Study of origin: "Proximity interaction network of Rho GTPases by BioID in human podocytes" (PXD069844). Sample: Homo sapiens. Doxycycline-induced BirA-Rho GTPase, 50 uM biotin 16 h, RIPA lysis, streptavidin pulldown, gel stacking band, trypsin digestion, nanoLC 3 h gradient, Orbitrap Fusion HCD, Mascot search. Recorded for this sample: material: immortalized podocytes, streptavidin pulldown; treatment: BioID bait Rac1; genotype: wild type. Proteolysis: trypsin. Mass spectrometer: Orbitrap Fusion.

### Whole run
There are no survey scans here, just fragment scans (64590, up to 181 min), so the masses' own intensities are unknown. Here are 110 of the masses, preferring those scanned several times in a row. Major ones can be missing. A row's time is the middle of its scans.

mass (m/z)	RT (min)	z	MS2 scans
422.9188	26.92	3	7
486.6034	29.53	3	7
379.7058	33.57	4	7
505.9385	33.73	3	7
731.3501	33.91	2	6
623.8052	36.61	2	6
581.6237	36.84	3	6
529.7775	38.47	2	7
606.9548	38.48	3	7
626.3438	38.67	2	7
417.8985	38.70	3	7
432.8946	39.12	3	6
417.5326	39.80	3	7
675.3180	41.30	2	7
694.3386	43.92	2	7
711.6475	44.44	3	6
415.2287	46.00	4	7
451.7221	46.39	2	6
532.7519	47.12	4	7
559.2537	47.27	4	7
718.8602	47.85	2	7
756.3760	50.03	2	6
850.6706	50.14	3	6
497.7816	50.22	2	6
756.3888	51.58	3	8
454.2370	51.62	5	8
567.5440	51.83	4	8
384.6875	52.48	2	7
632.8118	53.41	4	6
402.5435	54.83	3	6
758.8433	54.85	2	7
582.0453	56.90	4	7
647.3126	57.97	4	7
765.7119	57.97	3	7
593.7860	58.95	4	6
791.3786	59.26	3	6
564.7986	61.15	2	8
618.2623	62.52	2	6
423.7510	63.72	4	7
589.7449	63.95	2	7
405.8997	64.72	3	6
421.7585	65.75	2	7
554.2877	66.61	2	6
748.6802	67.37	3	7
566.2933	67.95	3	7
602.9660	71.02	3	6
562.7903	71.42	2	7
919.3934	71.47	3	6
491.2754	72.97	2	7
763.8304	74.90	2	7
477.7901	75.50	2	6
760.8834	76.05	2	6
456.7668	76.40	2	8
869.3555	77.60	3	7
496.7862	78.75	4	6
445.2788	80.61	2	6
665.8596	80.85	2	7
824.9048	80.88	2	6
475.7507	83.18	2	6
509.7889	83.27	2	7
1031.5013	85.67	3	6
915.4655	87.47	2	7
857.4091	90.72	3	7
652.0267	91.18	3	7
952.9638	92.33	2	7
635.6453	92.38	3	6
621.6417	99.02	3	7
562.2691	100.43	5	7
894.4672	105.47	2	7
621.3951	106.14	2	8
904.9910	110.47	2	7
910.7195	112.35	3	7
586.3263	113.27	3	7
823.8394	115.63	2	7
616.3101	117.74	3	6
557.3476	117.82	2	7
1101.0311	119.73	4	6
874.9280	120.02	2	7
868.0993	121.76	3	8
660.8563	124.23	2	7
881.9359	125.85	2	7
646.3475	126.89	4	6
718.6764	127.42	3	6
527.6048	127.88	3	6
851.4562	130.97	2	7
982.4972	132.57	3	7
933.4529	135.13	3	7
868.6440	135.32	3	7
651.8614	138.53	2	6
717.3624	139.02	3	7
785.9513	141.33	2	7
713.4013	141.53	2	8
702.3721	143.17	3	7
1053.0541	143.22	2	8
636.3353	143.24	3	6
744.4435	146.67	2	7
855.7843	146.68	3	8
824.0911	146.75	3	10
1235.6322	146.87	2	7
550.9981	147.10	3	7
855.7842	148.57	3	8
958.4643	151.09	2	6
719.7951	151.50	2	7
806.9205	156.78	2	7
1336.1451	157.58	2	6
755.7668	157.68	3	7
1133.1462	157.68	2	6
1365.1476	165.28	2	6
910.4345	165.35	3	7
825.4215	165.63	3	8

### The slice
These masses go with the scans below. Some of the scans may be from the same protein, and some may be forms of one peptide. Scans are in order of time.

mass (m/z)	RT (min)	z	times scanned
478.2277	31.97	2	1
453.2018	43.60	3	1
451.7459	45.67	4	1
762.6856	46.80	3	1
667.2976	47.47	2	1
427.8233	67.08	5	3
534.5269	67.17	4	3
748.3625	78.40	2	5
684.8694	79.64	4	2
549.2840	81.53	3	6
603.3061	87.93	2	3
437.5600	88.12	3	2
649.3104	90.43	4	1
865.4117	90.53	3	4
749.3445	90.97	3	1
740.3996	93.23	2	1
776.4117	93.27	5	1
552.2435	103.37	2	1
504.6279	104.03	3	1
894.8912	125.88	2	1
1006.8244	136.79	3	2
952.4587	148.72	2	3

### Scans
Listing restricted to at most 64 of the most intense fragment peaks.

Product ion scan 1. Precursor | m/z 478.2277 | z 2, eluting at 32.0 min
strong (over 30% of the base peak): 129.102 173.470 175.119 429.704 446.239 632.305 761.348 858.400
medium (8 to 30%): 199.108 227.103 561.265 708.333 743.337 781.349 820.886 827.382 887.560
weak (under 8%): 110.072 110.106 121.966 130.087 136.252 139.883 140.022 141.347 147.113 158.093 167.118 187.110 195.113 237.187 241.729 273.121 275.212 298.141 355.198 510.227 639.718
Candidate: PPEADGVDR - near certain
Protein: Tight junction protein 1 (TJP1, Q07157)
Fragment assignments: 158.09 = y1-NH3 | 167.12 = a2 | 175.12 = y1 | 195.11 = b2 | 199.11 = int(PE-CO) | 227.10 = int(PE) | 273.12 = y2-NH3 | 298.14 = int(PEA) | 429.70 = y8 2+ | 446.24 = y4 | 510.23 = b5 | 561.27 = y5 | 632.31 = y6 | 743.34 = y7-H2O | 761.35 = y7 | 781.35 = b8 | 858.40 = y8

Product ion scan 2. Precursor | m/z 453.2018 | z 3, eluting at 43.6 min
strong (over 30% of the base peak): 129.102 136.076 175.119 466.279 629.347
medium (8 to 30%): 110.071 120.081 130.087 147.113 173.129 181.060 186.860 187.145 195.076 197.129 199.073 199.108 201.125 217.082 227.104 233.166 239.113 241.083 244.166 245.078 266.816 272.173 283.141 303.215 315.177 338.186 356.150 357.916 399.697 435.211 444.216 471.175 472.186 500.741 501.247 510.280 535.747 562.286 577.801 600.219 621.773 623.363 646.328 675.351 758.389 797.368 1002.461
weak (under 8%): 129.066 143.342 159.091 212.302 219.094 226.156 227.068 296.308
Candidate: PEEDEEYYRK - near certain
Protein: Tight junction protein 1 (TJP1, Q07157)
Fragment assignments: 129.10 = y1-H2O | 130.09 = y1-NH3 | 136.08 = immonium Y | 147.11 = y1 | 199.11 = a2 | 227.10 = b2 | 303.22 = y2 | 315.18 = y4 2+ | 356.15 = b3 | 435.21 = y6-H2O 2+ | 444.22 = y6 2+ | 466.28 = y3 | 471.18 = b4 | 600.22 = b5 | 621.77 = y9-H2O 2+ | 629.35 = y4 | 758.39 = y5 | 1002.46 = y7

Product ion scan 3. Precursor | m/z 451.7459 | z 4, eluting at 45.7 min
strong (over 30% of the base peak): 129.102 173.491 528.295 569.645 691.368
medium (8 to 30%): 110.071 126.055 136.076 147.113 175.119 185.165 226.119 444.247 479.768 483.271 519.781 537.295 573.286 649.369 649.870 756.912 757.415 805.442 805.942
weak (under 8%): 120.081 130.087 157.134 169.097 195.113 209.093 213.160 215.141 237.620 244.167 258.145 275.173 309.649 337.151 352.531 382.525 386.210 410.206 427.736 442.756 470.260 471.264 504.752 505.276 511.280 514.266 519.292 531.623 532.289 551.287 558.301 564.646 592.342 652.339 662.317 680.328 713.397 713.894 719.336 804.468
Candidate: PPPSQNKPATFRPPNR - near certain
Protein: Tight junction protein 1 (TJP1, Q07157)
Fragment assignments: 120.08 = immonium F | 169.10 = int(PA) | 175.12 = y1 | 195.11 = b2 | 352.53 = y9 3+ | 386.21 = y3 | 410.21 = int(PPSQ) | 444.25 = y7 2+ | 471.26 = y8-NH3 2+ | 479.77 = y8 2+ | 483.27 = y4 | 519.29 = y9-H2O 2+ | 519.78 = y9-NH3 2+ | 528.30 = y9 2+ | 537.30 = y14 3+ | 569.65 = y15 3+ | 592.34 = y10 2+ | 649.37 = y11 2+ | 649.87 = y11 2+ M+1 | 652.34 = b12-H2O 2+ | 713.40 = y12 2+ | 713.89 = y12 2+ M+1 | 756.91 = y13 2+ | 757.42 = y13 2+ M+1 | 805.44 = y14 2+ | 805.94 = y14 2+ M+1

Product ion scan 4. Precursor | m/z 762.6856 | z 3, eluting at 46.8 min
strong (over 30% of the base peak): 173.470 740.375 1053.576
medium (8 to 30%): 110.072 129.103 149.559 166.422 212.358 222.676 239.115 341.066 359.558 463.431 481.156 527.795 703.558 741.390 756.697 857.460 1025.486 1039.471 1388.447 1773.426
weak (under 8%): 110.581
Candidate: HTSC(cm)SSAGNDSKPVQEAPSVAR - toss-up
Protein: Stromal interaction molecule 2 (STIM2, Q9P246), if the peptide is right
Fragment assignments: 110.07 = immonium H | 239.12 = b2 | 740.38 = y14-H2O 2+ | 756.70 = parent-H2O 3+ | 857.46 = y8 | 1053.58 = y10

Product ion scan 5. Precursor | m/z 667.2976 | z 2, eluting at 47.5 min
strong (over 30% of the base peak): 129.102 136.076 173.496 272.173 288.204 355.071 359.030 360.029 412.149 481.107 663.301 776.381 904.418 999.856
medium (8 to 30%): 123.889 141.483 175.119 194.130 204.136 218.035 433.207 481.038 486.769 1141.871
Candidate: EGNEQLTEEER - very likely
Protein: ATPase family gene 2 protein homolog A (AFG2A, Q8NB90)
Fragment assignments: 175.12 = y1 | 412.15 = b4-H2O | 433.21 = y3 | 663.30 = y5 | 776.38 = y6

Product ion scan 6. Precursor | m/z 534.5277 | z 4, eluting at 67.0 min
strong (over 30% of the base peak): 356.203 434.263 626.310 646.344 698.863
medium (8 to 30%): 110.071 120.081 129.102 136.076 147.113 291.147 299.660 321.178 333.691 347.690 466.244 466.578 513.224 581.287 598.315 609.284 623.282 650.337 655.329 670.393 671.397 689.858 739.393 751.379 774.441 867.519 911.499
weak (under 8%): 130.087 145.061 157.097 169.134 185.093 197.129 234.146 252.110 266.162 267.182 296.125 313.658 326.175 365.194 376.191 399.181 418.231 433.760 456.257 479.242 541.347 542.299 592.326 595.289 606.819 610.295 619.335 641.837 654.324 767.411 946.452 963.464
Candidate: FNHNLLPSETAHKPDLSSK - near certain
Protein: Tight junction protein 1 (TJP1, Q07157)
Fragment assignments: 110.07 = immonium H | 120.08 = immonium F | 129.10 = y1-H2O | 130.09 = y1-NH3 | 147.11 = y1 | 157.10 = int(PS-CO) | 185.09 = int(PS) | 234.15 = y2 | 252.11 = int(NH) | 266.16 = int(HK) | 313.66 = b5 2+ | 321.18 = y3 | 326.18 = int(PDL) | 365.19 = int(HNL) | 399.18 = b3 | 434.26 = y4 | 456.26 = y8 2+ | 466.24 = y13 3+ | 466.58 = y13 3+ M+1 | 479.24 = int(NHNL) | 513.22 = b4 | 542.30 = y10 2+ | 598.32 = a5 | 606.82 = y11 2+ | 609.28 = b5-NH3 | 623.28 = int(PSETAH) | 626.31 = b5 | 646.34 = y6 | 650.34 = y12 2+ | 689.86 = y13-H2O 2+ | 698.86 = y13 2+ | 739.39 = b6 | 774.44 = y7 | 911.50 = y8

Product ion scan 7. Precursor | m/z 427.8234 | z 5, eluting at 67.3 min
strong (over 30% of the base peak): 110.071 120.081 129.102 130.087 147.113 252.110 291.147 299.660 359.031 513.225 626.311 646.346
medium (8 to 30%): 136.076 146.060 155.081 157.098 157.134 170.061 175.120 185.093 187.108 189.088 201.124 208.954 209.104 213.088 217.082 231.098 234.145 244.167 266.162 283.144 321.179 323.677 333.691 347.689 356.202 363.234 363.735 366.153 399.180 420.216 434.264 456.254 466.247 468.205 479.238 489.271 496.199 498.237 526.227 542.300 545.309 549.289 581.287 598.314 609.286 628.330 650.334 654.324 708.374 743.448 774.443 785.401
Same neutral mass as scan 6, in a different charge state and at about the same time. Shared peaks include scan 6's y3, y4, y6, y7, y8 2+, y10 2+, y12 2+ and y13 3+.
Candidate: FNHNLLPSETAHKPDLSSK - near certain
Protein: Tight junction protein 1 (TJP1, Q07157)
Fragment assignments: 110.07 = immonium H | 120.08 = immonium F | 129.10 = y1-H2O | 130.09 = y1-NH3 | 147.11 = y1 | 157.10 = int(PS-CO) | 185.09 = int(PS) | 189.09 = int(SE-CO) | 201.12 = int(LS) | 209.10 = int(AH) | 213.09 = int(PD) | 217.08 = int(SE) | 231.10 = int(ET) | 234.15 = y2 | 252.11 = int(NH) | 266.16 = int(HK) | 321.18 = y3 | 323.68 = y6 2+ | 366.15 = int(NHN) | 399.18 = b3 | 434.26 = y4 | 456.25 = y8 2+ | 466.25 = y13 3+ | 479.24 = int(NHNL) | 496.20 = b4-NH3 | 513.23 = b4 | 542.30 = y10 2+ | 549.29 = y5 | 598.31 = a5 | 609.29 = b5-NH3 | 626.31 = b5 | 628.33 = y6-H2O | 646.35 = y6 | 650.33 = y12 2+ | 774.44 = y7 | 785.40 = b14-NH3 2+

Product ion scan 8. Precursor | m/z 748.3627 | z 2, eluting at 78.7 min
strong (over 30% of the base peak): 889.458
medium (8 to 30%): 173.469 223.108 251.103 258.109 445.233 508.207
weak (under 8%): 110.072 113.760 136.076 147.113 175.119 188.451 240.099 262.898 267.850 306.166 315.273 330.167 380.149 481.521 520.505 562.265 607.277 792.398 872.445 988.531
Candidate: SYEQVPPQGFTSR - near certain
Protein: Tight junction protein 1 (TJP1, Q07157)
Fragment assignments: 136.08 = immonium Y | 175.12 = y1 | 223.11 = a2 | 240.10 = int(EQ-H2O) | 251.10 = b2 | 258.11 = int(EQ) | 380.15 = b3 | 445.23 = y8 2+ | 508.21 = b4 | 607.28 = b5 | 792.40 = y7 | 872.45 = y8-NH3 | 889.46 = y8 | 988.53 = y9

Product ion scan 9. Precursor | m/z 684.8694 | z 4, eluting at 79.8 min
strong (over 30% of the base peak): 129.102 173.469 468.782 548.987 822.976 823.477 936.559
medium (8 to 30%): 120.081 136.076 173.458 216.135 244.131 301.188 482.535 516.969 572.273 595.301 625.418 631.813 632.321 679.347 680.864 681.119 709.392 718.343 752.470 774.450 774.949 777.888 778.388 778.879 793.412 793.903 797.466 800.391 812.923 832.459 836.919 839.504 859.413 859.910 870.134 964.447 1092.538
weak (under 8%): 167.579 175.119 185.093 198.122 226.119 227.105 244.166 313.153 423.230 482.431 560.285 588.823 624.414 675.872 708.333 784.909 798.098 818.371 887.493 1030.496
Candidate: KDVNDTGSFKPPEVASKPSGAPIIGPK - near certain
Protein: Tight junction protein 1 (TJP1, Q07157)
Fragment assignments: 120.08 = immonium F | 129.10 = y1-H2O | 185.09 = int(PS) | 216.14 = a2 | 226.12 = b2-H2O | 227.11 = b2-NH3 | 244.13 = b2 | 244.17 = y2 | 301.19 = y3 | 313.15 = int(PSGA) | 423.23 = int(PPEV) | 468.78 = y10 2+ | 548.99 = y17 3+ | 572.27 = b5 | 595.30 = b11 2+ | 624.41 = y6 | 752.47 = y8 | 774.45 = y16 2+ | 774.95 = y16 2+ M+1 | 822.98 = y17 2+ | 823.48 = y17 2+ M+1 | 836.92 = b16 2+ | 839.50 = y9 | 870.13 = y26 3+ | 936.56 = y10 | 964.45 = b9 | 1092.54 = b10

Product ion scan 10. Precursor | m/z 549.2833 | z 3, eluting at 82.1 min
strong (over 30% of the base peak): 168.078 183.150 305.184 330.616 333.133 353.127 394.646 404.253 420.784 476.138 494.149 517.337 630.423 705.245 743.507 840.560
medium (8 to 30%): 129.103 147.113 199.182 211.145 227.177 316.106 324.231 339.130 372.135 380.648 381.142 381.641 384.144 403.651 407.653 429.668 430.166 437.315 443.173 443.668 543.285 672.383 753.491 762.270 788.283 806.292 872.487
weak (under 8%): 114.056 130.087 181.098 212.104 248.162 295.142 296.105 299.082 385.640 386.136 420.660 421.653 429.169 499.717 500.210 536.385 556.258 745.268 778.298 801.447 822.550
Candidate: DEETGLC(cm)LLPLKEK - very likely
Protein: Desmoplakin (DSP, P15924)
Fragment assignments: 129.10 = y1-H2O | 130.09 = y1-NH3 | 147.11 = y1 | 324.23 = int(LLP) | 404.25 = y3 | 420.78 = y7 2+ | 437.32 = int(LLPL) | 517.34 = y4 | 543.29 = parent-H2O 3+ | 778.30 = a7 | 788.28 = b7-H2O | 806.29 = b7 | 822.55 = y7-H2O | 840.56 = y7

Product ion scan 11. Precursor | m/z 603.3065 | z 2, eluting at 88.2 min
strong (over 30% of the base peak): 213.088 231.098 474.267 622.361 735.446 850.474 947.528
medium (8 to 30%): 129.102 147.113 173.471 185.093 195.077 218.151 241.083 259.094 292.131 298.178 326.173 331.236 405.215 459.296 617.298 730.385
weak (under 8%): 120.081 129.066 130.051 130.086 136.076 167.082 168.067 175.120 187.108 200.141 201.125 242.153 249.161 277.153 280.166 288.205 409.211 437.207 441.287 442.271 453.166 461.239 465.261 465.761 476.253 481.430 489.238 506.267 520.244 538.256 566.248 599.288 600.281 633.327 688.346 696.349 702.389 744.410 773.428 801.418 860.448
Candidate: EEPDIYQIAK - near certain
Protein: Tight junction protein 1 (TJP1, Q07157)
Fragment assignments: 129.10 = y1-H2O | 130.09 = y1-NH3 | 136.08 = immonium Y | 147.11 = y1 | 185.09 = int(PD-CO) | 200.14 = y2-H2O | 201.13 = y2-NH3 | 213.09 = int(PD) | 218.15 = y2 | 231.10 = a2 | 241.08 = b2-H2O | 242.15 = int(QI) | 259.09 = b2 | 292.13 = int(YQ) | 326.17 = int(PDI) | 331.24 = y3 | 405.22 = int(IYQ) | 441.29 = y4-H2O | 442.27 = y4-NH3 | 453.17 = b4-H2O | 459.30 = y4 | 465.26 = y8-H2O 2+ | 474.27 = y8 2+ | 476.25 = int(YQIA) | 489.24 = int(PDIY) | 520.24 = int(DIYQ) | 566.25 = b5-H2O | 617.30 = int(PDIYQ) | 622.36 = y5 | 730.39 = int(PDIYQI) | 735.45 = y6 | 850.47 = y7 | 947.53 = y8

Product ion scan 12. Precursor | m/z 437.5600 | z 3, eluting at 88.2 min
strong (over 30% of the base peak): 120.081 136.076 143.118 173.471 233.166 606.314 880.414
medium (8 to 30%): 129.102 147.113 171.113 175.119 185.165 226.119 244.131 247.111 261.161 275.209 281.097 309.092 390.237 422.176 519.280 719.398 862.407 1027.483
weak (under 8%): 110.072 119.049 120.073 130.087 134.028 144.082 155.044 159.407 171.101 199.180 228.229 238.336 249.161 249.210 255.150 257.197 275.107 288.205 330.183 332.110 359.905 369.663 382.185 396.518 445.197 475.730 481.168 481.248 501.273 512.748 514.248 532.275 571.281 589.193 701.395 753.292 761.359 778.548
Candidate: AVLFC(cm)LSEDKK - near certain
Protein: Cofilin-1 (CFL1, P23528)
Fragment assignments: 120.08 = immonium F | 129.10 = y1-H2O | 130.09 = y1-NH3 | 143.12 = a2 | 147.11 = y1 | 171.11 = b2 | 233.17 = int(LF-CO) | 244.13 = int(DK) | 247.11 = int(C(cm)L-CO) | 257.20 = y2-H2O | 261.16 = int(LF) | 275.11 = int(C(cm)L) | 275.21 = y2 | 281.10 = int(FC(cm)-CO) | 309.09 = int(FC(cm)) | 332.11 = int(SED) | 390.24 = y3 | 422.18 = int(LFC(cm)) | 445.20 = int(LSED) | 501.27 = y4-H2O | 514.25 = y8 2+ | 519.28 = y4 | 606.31 = y5 | 719.40 = y6 | 862.41 = y7-H2O | 880.41 = y7 | 1027.48 = y8

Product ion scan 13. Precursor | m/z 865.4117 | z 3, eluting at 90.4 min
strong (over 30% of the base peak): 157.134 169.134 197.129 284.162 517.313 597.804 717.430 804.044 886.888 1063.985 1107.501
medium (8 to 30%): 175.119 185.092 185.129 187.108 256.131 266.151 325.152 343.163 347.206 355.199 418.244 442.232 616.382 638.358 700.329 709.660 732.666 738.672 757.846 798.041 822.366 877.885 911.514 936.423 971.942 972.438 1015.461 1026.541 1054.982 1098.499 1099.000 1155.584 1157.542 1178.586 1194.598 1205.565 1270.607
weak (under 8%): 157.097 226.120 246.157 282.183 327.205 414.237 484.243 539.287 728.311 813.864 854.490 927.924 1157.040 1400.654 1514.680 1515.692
Candidate: AIPVSPSAVEEDEDEDGHTVVATAR - near certain
Protein: Tight junction protein 1 (TJP1, Q07157)
Fragment assignments: 157.10 = int(SP-CO) | 157.13 = a2 | 169.13 = int(PV-CO) | 175.12 = y1 | 185.09 = int(SP) | 185.13 = b2 | 187.11 = int(VS) | 197.13 = int(PV) | 246.16 = y2 | 256.13 = int(PSA) | 266.15 = int(PVS-H2O) | 282.18 = b3 | 284.16 = int(PVS) | 343.16 = int(SPSA) | 347.21 = y3 | 355.20 = int(PSAV) | 418.24 = y4 | 484.24 = int(PSAVE) | 517.31 = y5 | 539.29 = int(PVSPSA) | 616.38 = y6 | 700.33 = y13 2+ | 717.43 = y7 | 757.85 = y14 2+ | 804.04 = y23 3+ | 822.37 = y15 2+ | 854.49 = y8 | 877.89 = y16-H2O 2+ | 886.89 = y16 2+ | 911.51 = y9 | 936.42 = y17 2+ | 971.94 = y18 2+ | 972.44 = y18 2+ M+1 | 1015.46 = y19 2+ | 1026.54 = y10 | 1054.98 = y20-H2O 2+ | 1063.99 = y20 2+ | 1098.50 = y21-H2O 2+ | 1099.00 = y21-H2O 2+ M+1 | 1107.50 = y21 2+ | 1155.58 = y11 | 1157.04 = y22 2+ | 1157.54 = y22 2+ M+1 | 1205.57 = y23 2+ | 1270.61 = y12 | 1514.68 = y14 | 1515.69 = y14 M+1

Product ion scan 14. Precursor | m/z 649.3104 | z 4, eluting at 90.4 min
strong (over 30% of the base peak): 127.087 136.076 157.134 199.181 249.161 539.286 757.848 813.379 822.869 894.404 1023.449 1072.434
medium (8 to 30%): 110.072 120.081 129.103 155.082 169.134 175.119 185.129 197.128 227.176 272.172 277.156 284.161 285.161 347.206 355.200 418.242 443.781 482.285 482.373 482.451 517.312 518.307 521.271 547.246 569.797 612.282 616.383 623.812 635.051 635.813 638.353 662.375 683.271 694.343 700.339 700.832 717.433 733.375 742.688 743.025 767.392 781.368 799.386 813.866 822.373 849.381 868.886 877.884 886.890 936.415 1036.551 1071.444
Same neutral mass as scan 13, in a different charge state and at about the same time. Recurring here: scan 13's y5, y6, y7, y13 2+, y14 2+, y15 2+, y16 2+ and y17 2+.
Candidate: AIPVSPSAVEEDEDEDGHTVVATAR - near certain
Protein: Tight junction protein 1 (TJP1, Q07157)
Fragment assignments: 110.07 = immonium H | 157.13 = a2 | 175.12 = y1 | 185.13 = b2 | 284.16 = int(PVS) | 347.21 = y3 | 355.20 = int(PSAV) | 418.24 = y4 | 517.31 = y5 | 539.29 = int(PVSPSA) | 616.38 = y6 | 635.81 = y12 2+ | 700.34 = y13 2+ | 717.43 = y7 | 757.85 = y14 2+ | 813.87 = y15-NH3 2+ | 822.37 = y15 2+ | 822.87 = y15 2+ M+1 | 877.88 = y16-H2O 2+ | 886.89 = y16 2+ | 936.42 = y17 2+

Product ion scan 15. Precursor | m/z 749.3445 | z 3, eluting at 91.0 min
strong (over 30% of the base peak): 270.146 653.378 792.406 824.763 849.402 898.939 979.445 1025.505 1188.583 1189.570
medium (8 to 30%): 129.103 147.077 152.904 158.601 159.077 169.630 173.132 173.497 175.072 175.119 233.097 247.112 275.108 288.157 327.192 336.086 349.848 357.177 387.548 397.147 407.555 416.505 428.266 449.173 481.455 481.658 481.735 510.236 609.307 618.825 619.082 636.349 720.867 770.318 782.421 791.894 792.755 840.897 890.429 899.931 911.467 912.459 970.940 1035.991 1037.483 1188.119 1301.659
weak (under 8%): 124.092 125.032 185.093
Candidate: SSLC(cm)VN(deam)GSHIYNEEPQGPVR with an M+1 precursor - very likely
Protein: Rab11 family-interacting protein 5 (RAB11FIP5, Q9BXF6)
Fragment assignments: 147.08 = a2 | 175.07 = b2 | 175.12 = y1 | 247.11 = int(LC(cm)-CO) | 270.15 = b3-H2O | 275.11 = int(LC(cm)) | 288.16 = b3 | 327.19 = y6 2+ | 397.15 = int(N(deam)GSH) | 428.27 = y4 | 449.17 = b4 | 636.35 = y6-NH3 | 653.38 = y6 | 782.42 = y7 | 791.89 = y14 2+ | 840.90 = y15-NH3 2+ | 849.40 = y15 2+ | 890.43 = y16-NH3 2+ | 898.94 = y16 2+ | 911.47 = y8 | 970.94 = y17-NH3 2+ | 979.45 = y17 2+ | 1025.51 = y9 | 1035.99 = y18 2+ | 1188.58 = y10 | 1301.66 = y11

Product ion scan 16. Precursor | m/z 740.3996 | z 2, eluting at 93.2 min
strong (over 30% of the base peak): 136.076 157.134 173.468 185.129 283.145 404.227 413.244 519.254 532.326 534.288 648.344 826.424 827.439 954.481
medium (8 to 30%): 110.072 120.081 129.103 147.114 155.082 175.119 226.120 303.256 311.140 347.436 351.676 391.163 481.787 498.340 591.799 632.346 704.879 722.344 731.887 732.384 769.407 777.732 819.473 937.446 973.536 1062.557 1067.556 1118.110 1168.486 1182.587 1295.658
Candidate: ALLDLQGHLDAASR - near certain
Protein: Rab11 family-interacting protein 5 (RAB11FIP5, Q9BXF6)
Fragment assignments: 110.07 = immonium H | 157.13 = a2 | 175.12 = y1 | 185.13 = b2 | 404.23 = y4 | 413.24 = b4 | 519.25 = y5 | 534.29 = y10 2+ | 591.80 = y11 2+ | 632.35 = y6 | 648.34 = y12 2+ | 704.88 = y13 2+ | 731.89 = parent-NH3 2+ | 732.38 = parent-NH3 2+ M+1 | 769.41 = y7 | 826.42 = y8 | 937.45 = y9-NH3 | 954.48 = y9 | 1067.56 = y10 | 1182.59 = y11 | 1295.66 = y12

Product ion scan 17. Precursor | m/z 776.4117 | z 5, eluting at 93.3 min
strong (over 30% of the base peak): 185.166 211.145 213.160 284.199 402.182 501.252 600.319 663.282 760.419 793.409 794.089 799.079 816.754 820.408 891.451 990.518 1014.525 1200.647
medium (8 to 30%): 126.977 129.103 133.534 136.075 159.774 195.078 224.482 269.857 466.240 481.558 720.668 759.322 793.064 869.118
Candidate: VLAPGASHPGEEEGARLPEGKPVQVATPIVASSEAVAEK - toss-up
Protein: Rab11 family-interacting protein 5 (RAB11FIP5, Q9BXF6), if the peptide is right
Fragment assignments: 129.10 = y1-H2O | 185.17 = a2 | 213.16 = b2 | 284.20 = b3 | 820.41 = y8 | 891.45 = y9 | 990.52 = y10 | 1200.65 = y12

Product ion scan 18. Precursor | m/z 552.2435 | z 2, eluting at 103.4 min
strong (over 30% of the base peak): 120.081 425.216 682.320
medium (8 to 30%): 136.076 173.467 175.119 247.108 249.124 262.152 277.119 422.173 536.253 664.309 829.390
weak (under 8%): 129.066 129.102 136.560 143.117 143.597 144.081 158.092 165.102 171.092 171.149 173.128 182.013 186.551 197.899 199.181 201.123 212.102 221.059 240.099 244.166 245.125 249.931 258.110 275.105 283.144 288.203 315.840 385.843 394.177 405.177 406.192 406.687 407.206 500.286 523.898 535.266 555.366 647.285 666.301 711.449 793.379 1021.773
Candidate: (pyro)-QYFEQYSR - near certain
Protein: Tight junction protein 1 (TJP1, Q07157)
Fragment assignments: 120.08 = immonium F | 136.08 = immonium Y | 158.09 = y1-NH3 | 175.12 = y1 | 240.10 = int(EQ-H2O) | 245.13 = y2-NH3 | 247.11 = a2 | 249.12 = int(FE-CO) | 258.11 = int(EQ) | 262.15 = y2 | 275.11 = b2 | 277.12 = int(FE) | 394.18 = a3 | 405.18 = int(FEQ) | 406.19 = y6-H2O 2+ | 406.69 = y6-NH3 2+ | 407.21 = y3-H2O | 422.17 = b3 | 425.22 = y3 | 535.27 = y4-H2O | 536.25 = y4-NH3 | 664.31 = y5-H2O | 682.32 = y5 | 829.39 = y6

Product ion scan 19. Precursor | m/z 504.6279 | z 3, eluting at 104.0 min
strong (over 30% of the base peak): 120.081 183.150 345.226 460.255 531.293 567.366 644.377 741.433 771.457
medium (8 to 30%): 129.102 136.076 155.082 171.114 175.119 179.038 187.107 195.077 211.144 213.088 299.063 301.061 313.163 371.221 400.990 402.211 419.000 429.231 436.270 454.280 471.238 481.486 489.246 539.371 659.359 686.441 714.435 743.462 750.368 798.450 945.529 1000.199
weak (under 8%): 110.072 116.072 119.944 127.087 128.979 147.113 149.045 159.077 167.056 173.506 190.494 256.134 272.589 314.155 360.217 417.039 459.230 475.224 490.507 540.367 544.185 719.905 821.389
Candidate: RPVTIFGPIADVAR - near certain
Protein: Tight junction protein 1 (TJP1, Q07157)
Fragment assignments: 120.08 = immonium F | 127.09 = int(GP-CO) | 155.08 = int(GP) | 171.11 = int(VA) | 175.12 = y1 | 183.15 = int(PI-CO) | 211.14 = int(PI) | 345.23 = y3 | 371.22 = y7 2+ | 436.27 = b4-H2O | 454.28 = b4 | 460.26 = y4 | 531.29 = y5 | 539.37 = a5 | 567.37 = b5 | 644.38 = y6 | 686.44 = a6 | 714.44 = b6 | 741.43 = y7 | 743.46 = a7 | 771.46 = b7 | 798.45 = y8 | 945.53 = y9

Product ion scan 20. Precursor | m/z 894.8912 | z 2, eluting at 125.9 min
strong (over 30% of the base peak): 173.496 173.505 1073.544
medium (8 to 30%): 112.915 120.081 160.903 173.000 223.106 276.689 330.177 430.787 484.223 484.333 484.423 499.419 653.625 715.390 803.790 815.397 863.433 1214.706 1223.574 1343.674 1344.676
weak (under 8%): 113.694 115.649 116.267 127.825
Candidate: no peptide assigned

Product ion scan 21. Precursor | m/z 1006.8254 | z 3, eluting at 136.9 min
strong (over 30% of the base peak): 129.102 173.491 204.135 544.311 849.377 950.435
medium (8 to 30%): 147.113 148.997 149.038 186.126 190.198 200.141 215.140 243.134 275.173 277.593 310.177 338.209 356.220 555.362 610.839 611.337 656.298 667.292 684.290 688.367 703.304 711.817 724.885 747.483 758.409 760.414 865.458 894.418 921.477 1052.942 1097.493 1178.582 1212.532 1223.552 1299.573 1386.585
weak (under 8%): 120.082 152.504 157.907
Candidate: ELLAKPIGPDDAIDALSSDFTC(cm)GSPTAAGK - near certain
Protein: Isoform 5 of Calpastatin (CAST, P20810-5) (or a close relative)
Fragment assignments: 120.08 = immonium F | 129.10 = y1-H2O | 147.11 = y1 | 186.13 = y2-H2O | 200.14 = int(AK) | 204.14 = y2 | 215.14 = a2 | 243.13 = b2 | 275.17 = y3 | 338.21 = b3-H2O | 356.22 = b3 | 544.31 = y6 | 610.84 = b12 2+ | 688.37 = y8 | 724.89 = b14 2+ | 747.48 = b7-H2O | 760.41 = b15 2+ | 849.38 = y9 | 950.44 = y10 | 1097.49 = y11 | 1212.53 = y12 | 1223.55 = y25-H2O 2+ | 1299.57 = y13 | 1386.59 = y14

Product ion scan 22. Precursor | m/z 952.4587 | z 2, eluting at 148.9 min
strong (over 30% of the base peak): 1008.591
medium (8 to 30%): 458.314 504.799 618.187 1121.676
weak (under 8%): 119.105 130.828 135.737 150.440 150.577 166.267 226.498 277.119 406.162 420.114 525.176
Candidate: EEC(cm)SFELPPGALDGLLR - very likely
Protein: Rab11 family-interacting protein 5 (RAB11FIP5, Q9BXF6)
Fragment assignments: 277.12 = int(FE) | 420.11 = b3 | 458.31 = y4 | 504.80 = y10 2+ | 1008.59 = y10 | 1121.68 = y11

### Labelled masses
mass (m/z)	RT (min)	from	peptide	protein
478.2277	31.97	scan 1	PPEADGVDR	TJP1
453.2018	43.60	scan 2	PEEDEEYYRK	TJP1
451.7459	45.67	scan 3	PPPSQNKPATFRPPNR	TJP1
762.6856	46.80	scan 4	HTSC(cm)SSAGNDSKPVQEAPSVAR (uncertain)	STIM2, if the peptide is right
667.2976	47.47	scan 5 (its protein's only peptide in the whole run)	EGNEQLTEEER	AFG2A (rests on one peptide)
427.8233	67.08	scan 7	FNHNLLPSETAHKPDLSSK	TJP1
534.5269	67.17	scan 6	FNHNLLPSETAHKPDLSSK	TJP1
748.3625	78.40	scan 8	SYEQVPPQGFTSR	TJP1
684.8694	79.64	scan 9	KDVNDTGSFKPPEVASKPSGAPIIGPK	TJP1
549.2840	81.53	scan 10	DEETGLC(cm)LLPLKEK	DSP
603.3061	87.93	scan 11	EEPDIYQIAK	TJP1
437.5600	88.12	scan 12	AVLFC(cm)LSEDKK	CFL1
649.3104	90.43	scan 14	AIPVSPSAVEEDEDEDGHTVVATAR	TJP1
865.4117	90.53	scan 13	AIPVSPSAVEEDEDEDGHTVVATAR	TJP1
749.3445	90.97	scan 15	SSLC(cm)VN(deam)GSHIYNEEPQGPVR with an M+1 precursor	RAB11FIP5
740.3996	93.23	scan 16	ALLDLQGHLDAASR	RAB11FIP5
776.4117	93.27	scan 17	VLAPGASHPGEEEGARLPEGKPVQVATPIVASSEAVAEK (uncertain)	RAB11FIP5, if the peptide is right
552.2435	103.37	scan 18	(pyro)-QYFEQYSR	TJP1
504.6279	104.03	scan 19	RPVTIFGPIADVAR	TJP1
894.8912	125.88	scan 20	unknown	-
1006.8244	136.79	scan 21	ELLAKPIGPDDAIDALSSDFTC(cm)GSPTAAGK	CAST (or a close relative)
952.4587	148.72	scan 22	EEC(cm)SFELPPGALDGLLR	RAB11FIP5

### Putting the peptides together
- Scans 1, 2, 3, 6, 7, 8, 9, 11, 13, 14, 18 and 19: 10 peptides of Tight junction protein 1 (TJP1, Q07157). These scans cover residues 645-658, 664-673, 1190-1210, 1283-1309, 1348-1357, 1404-1412, 1475-1490, 1548-1566 and 1613-1637 of its 1748 residues.
- Scans 15, 16 and 22: 3 peptides of Rab11 family-interacting protein 5 (RAB11FIP5, Q9BXF6). These scans cover residues 71-87 and 320-353 of its 653 residues. Scan 17 may belong here too.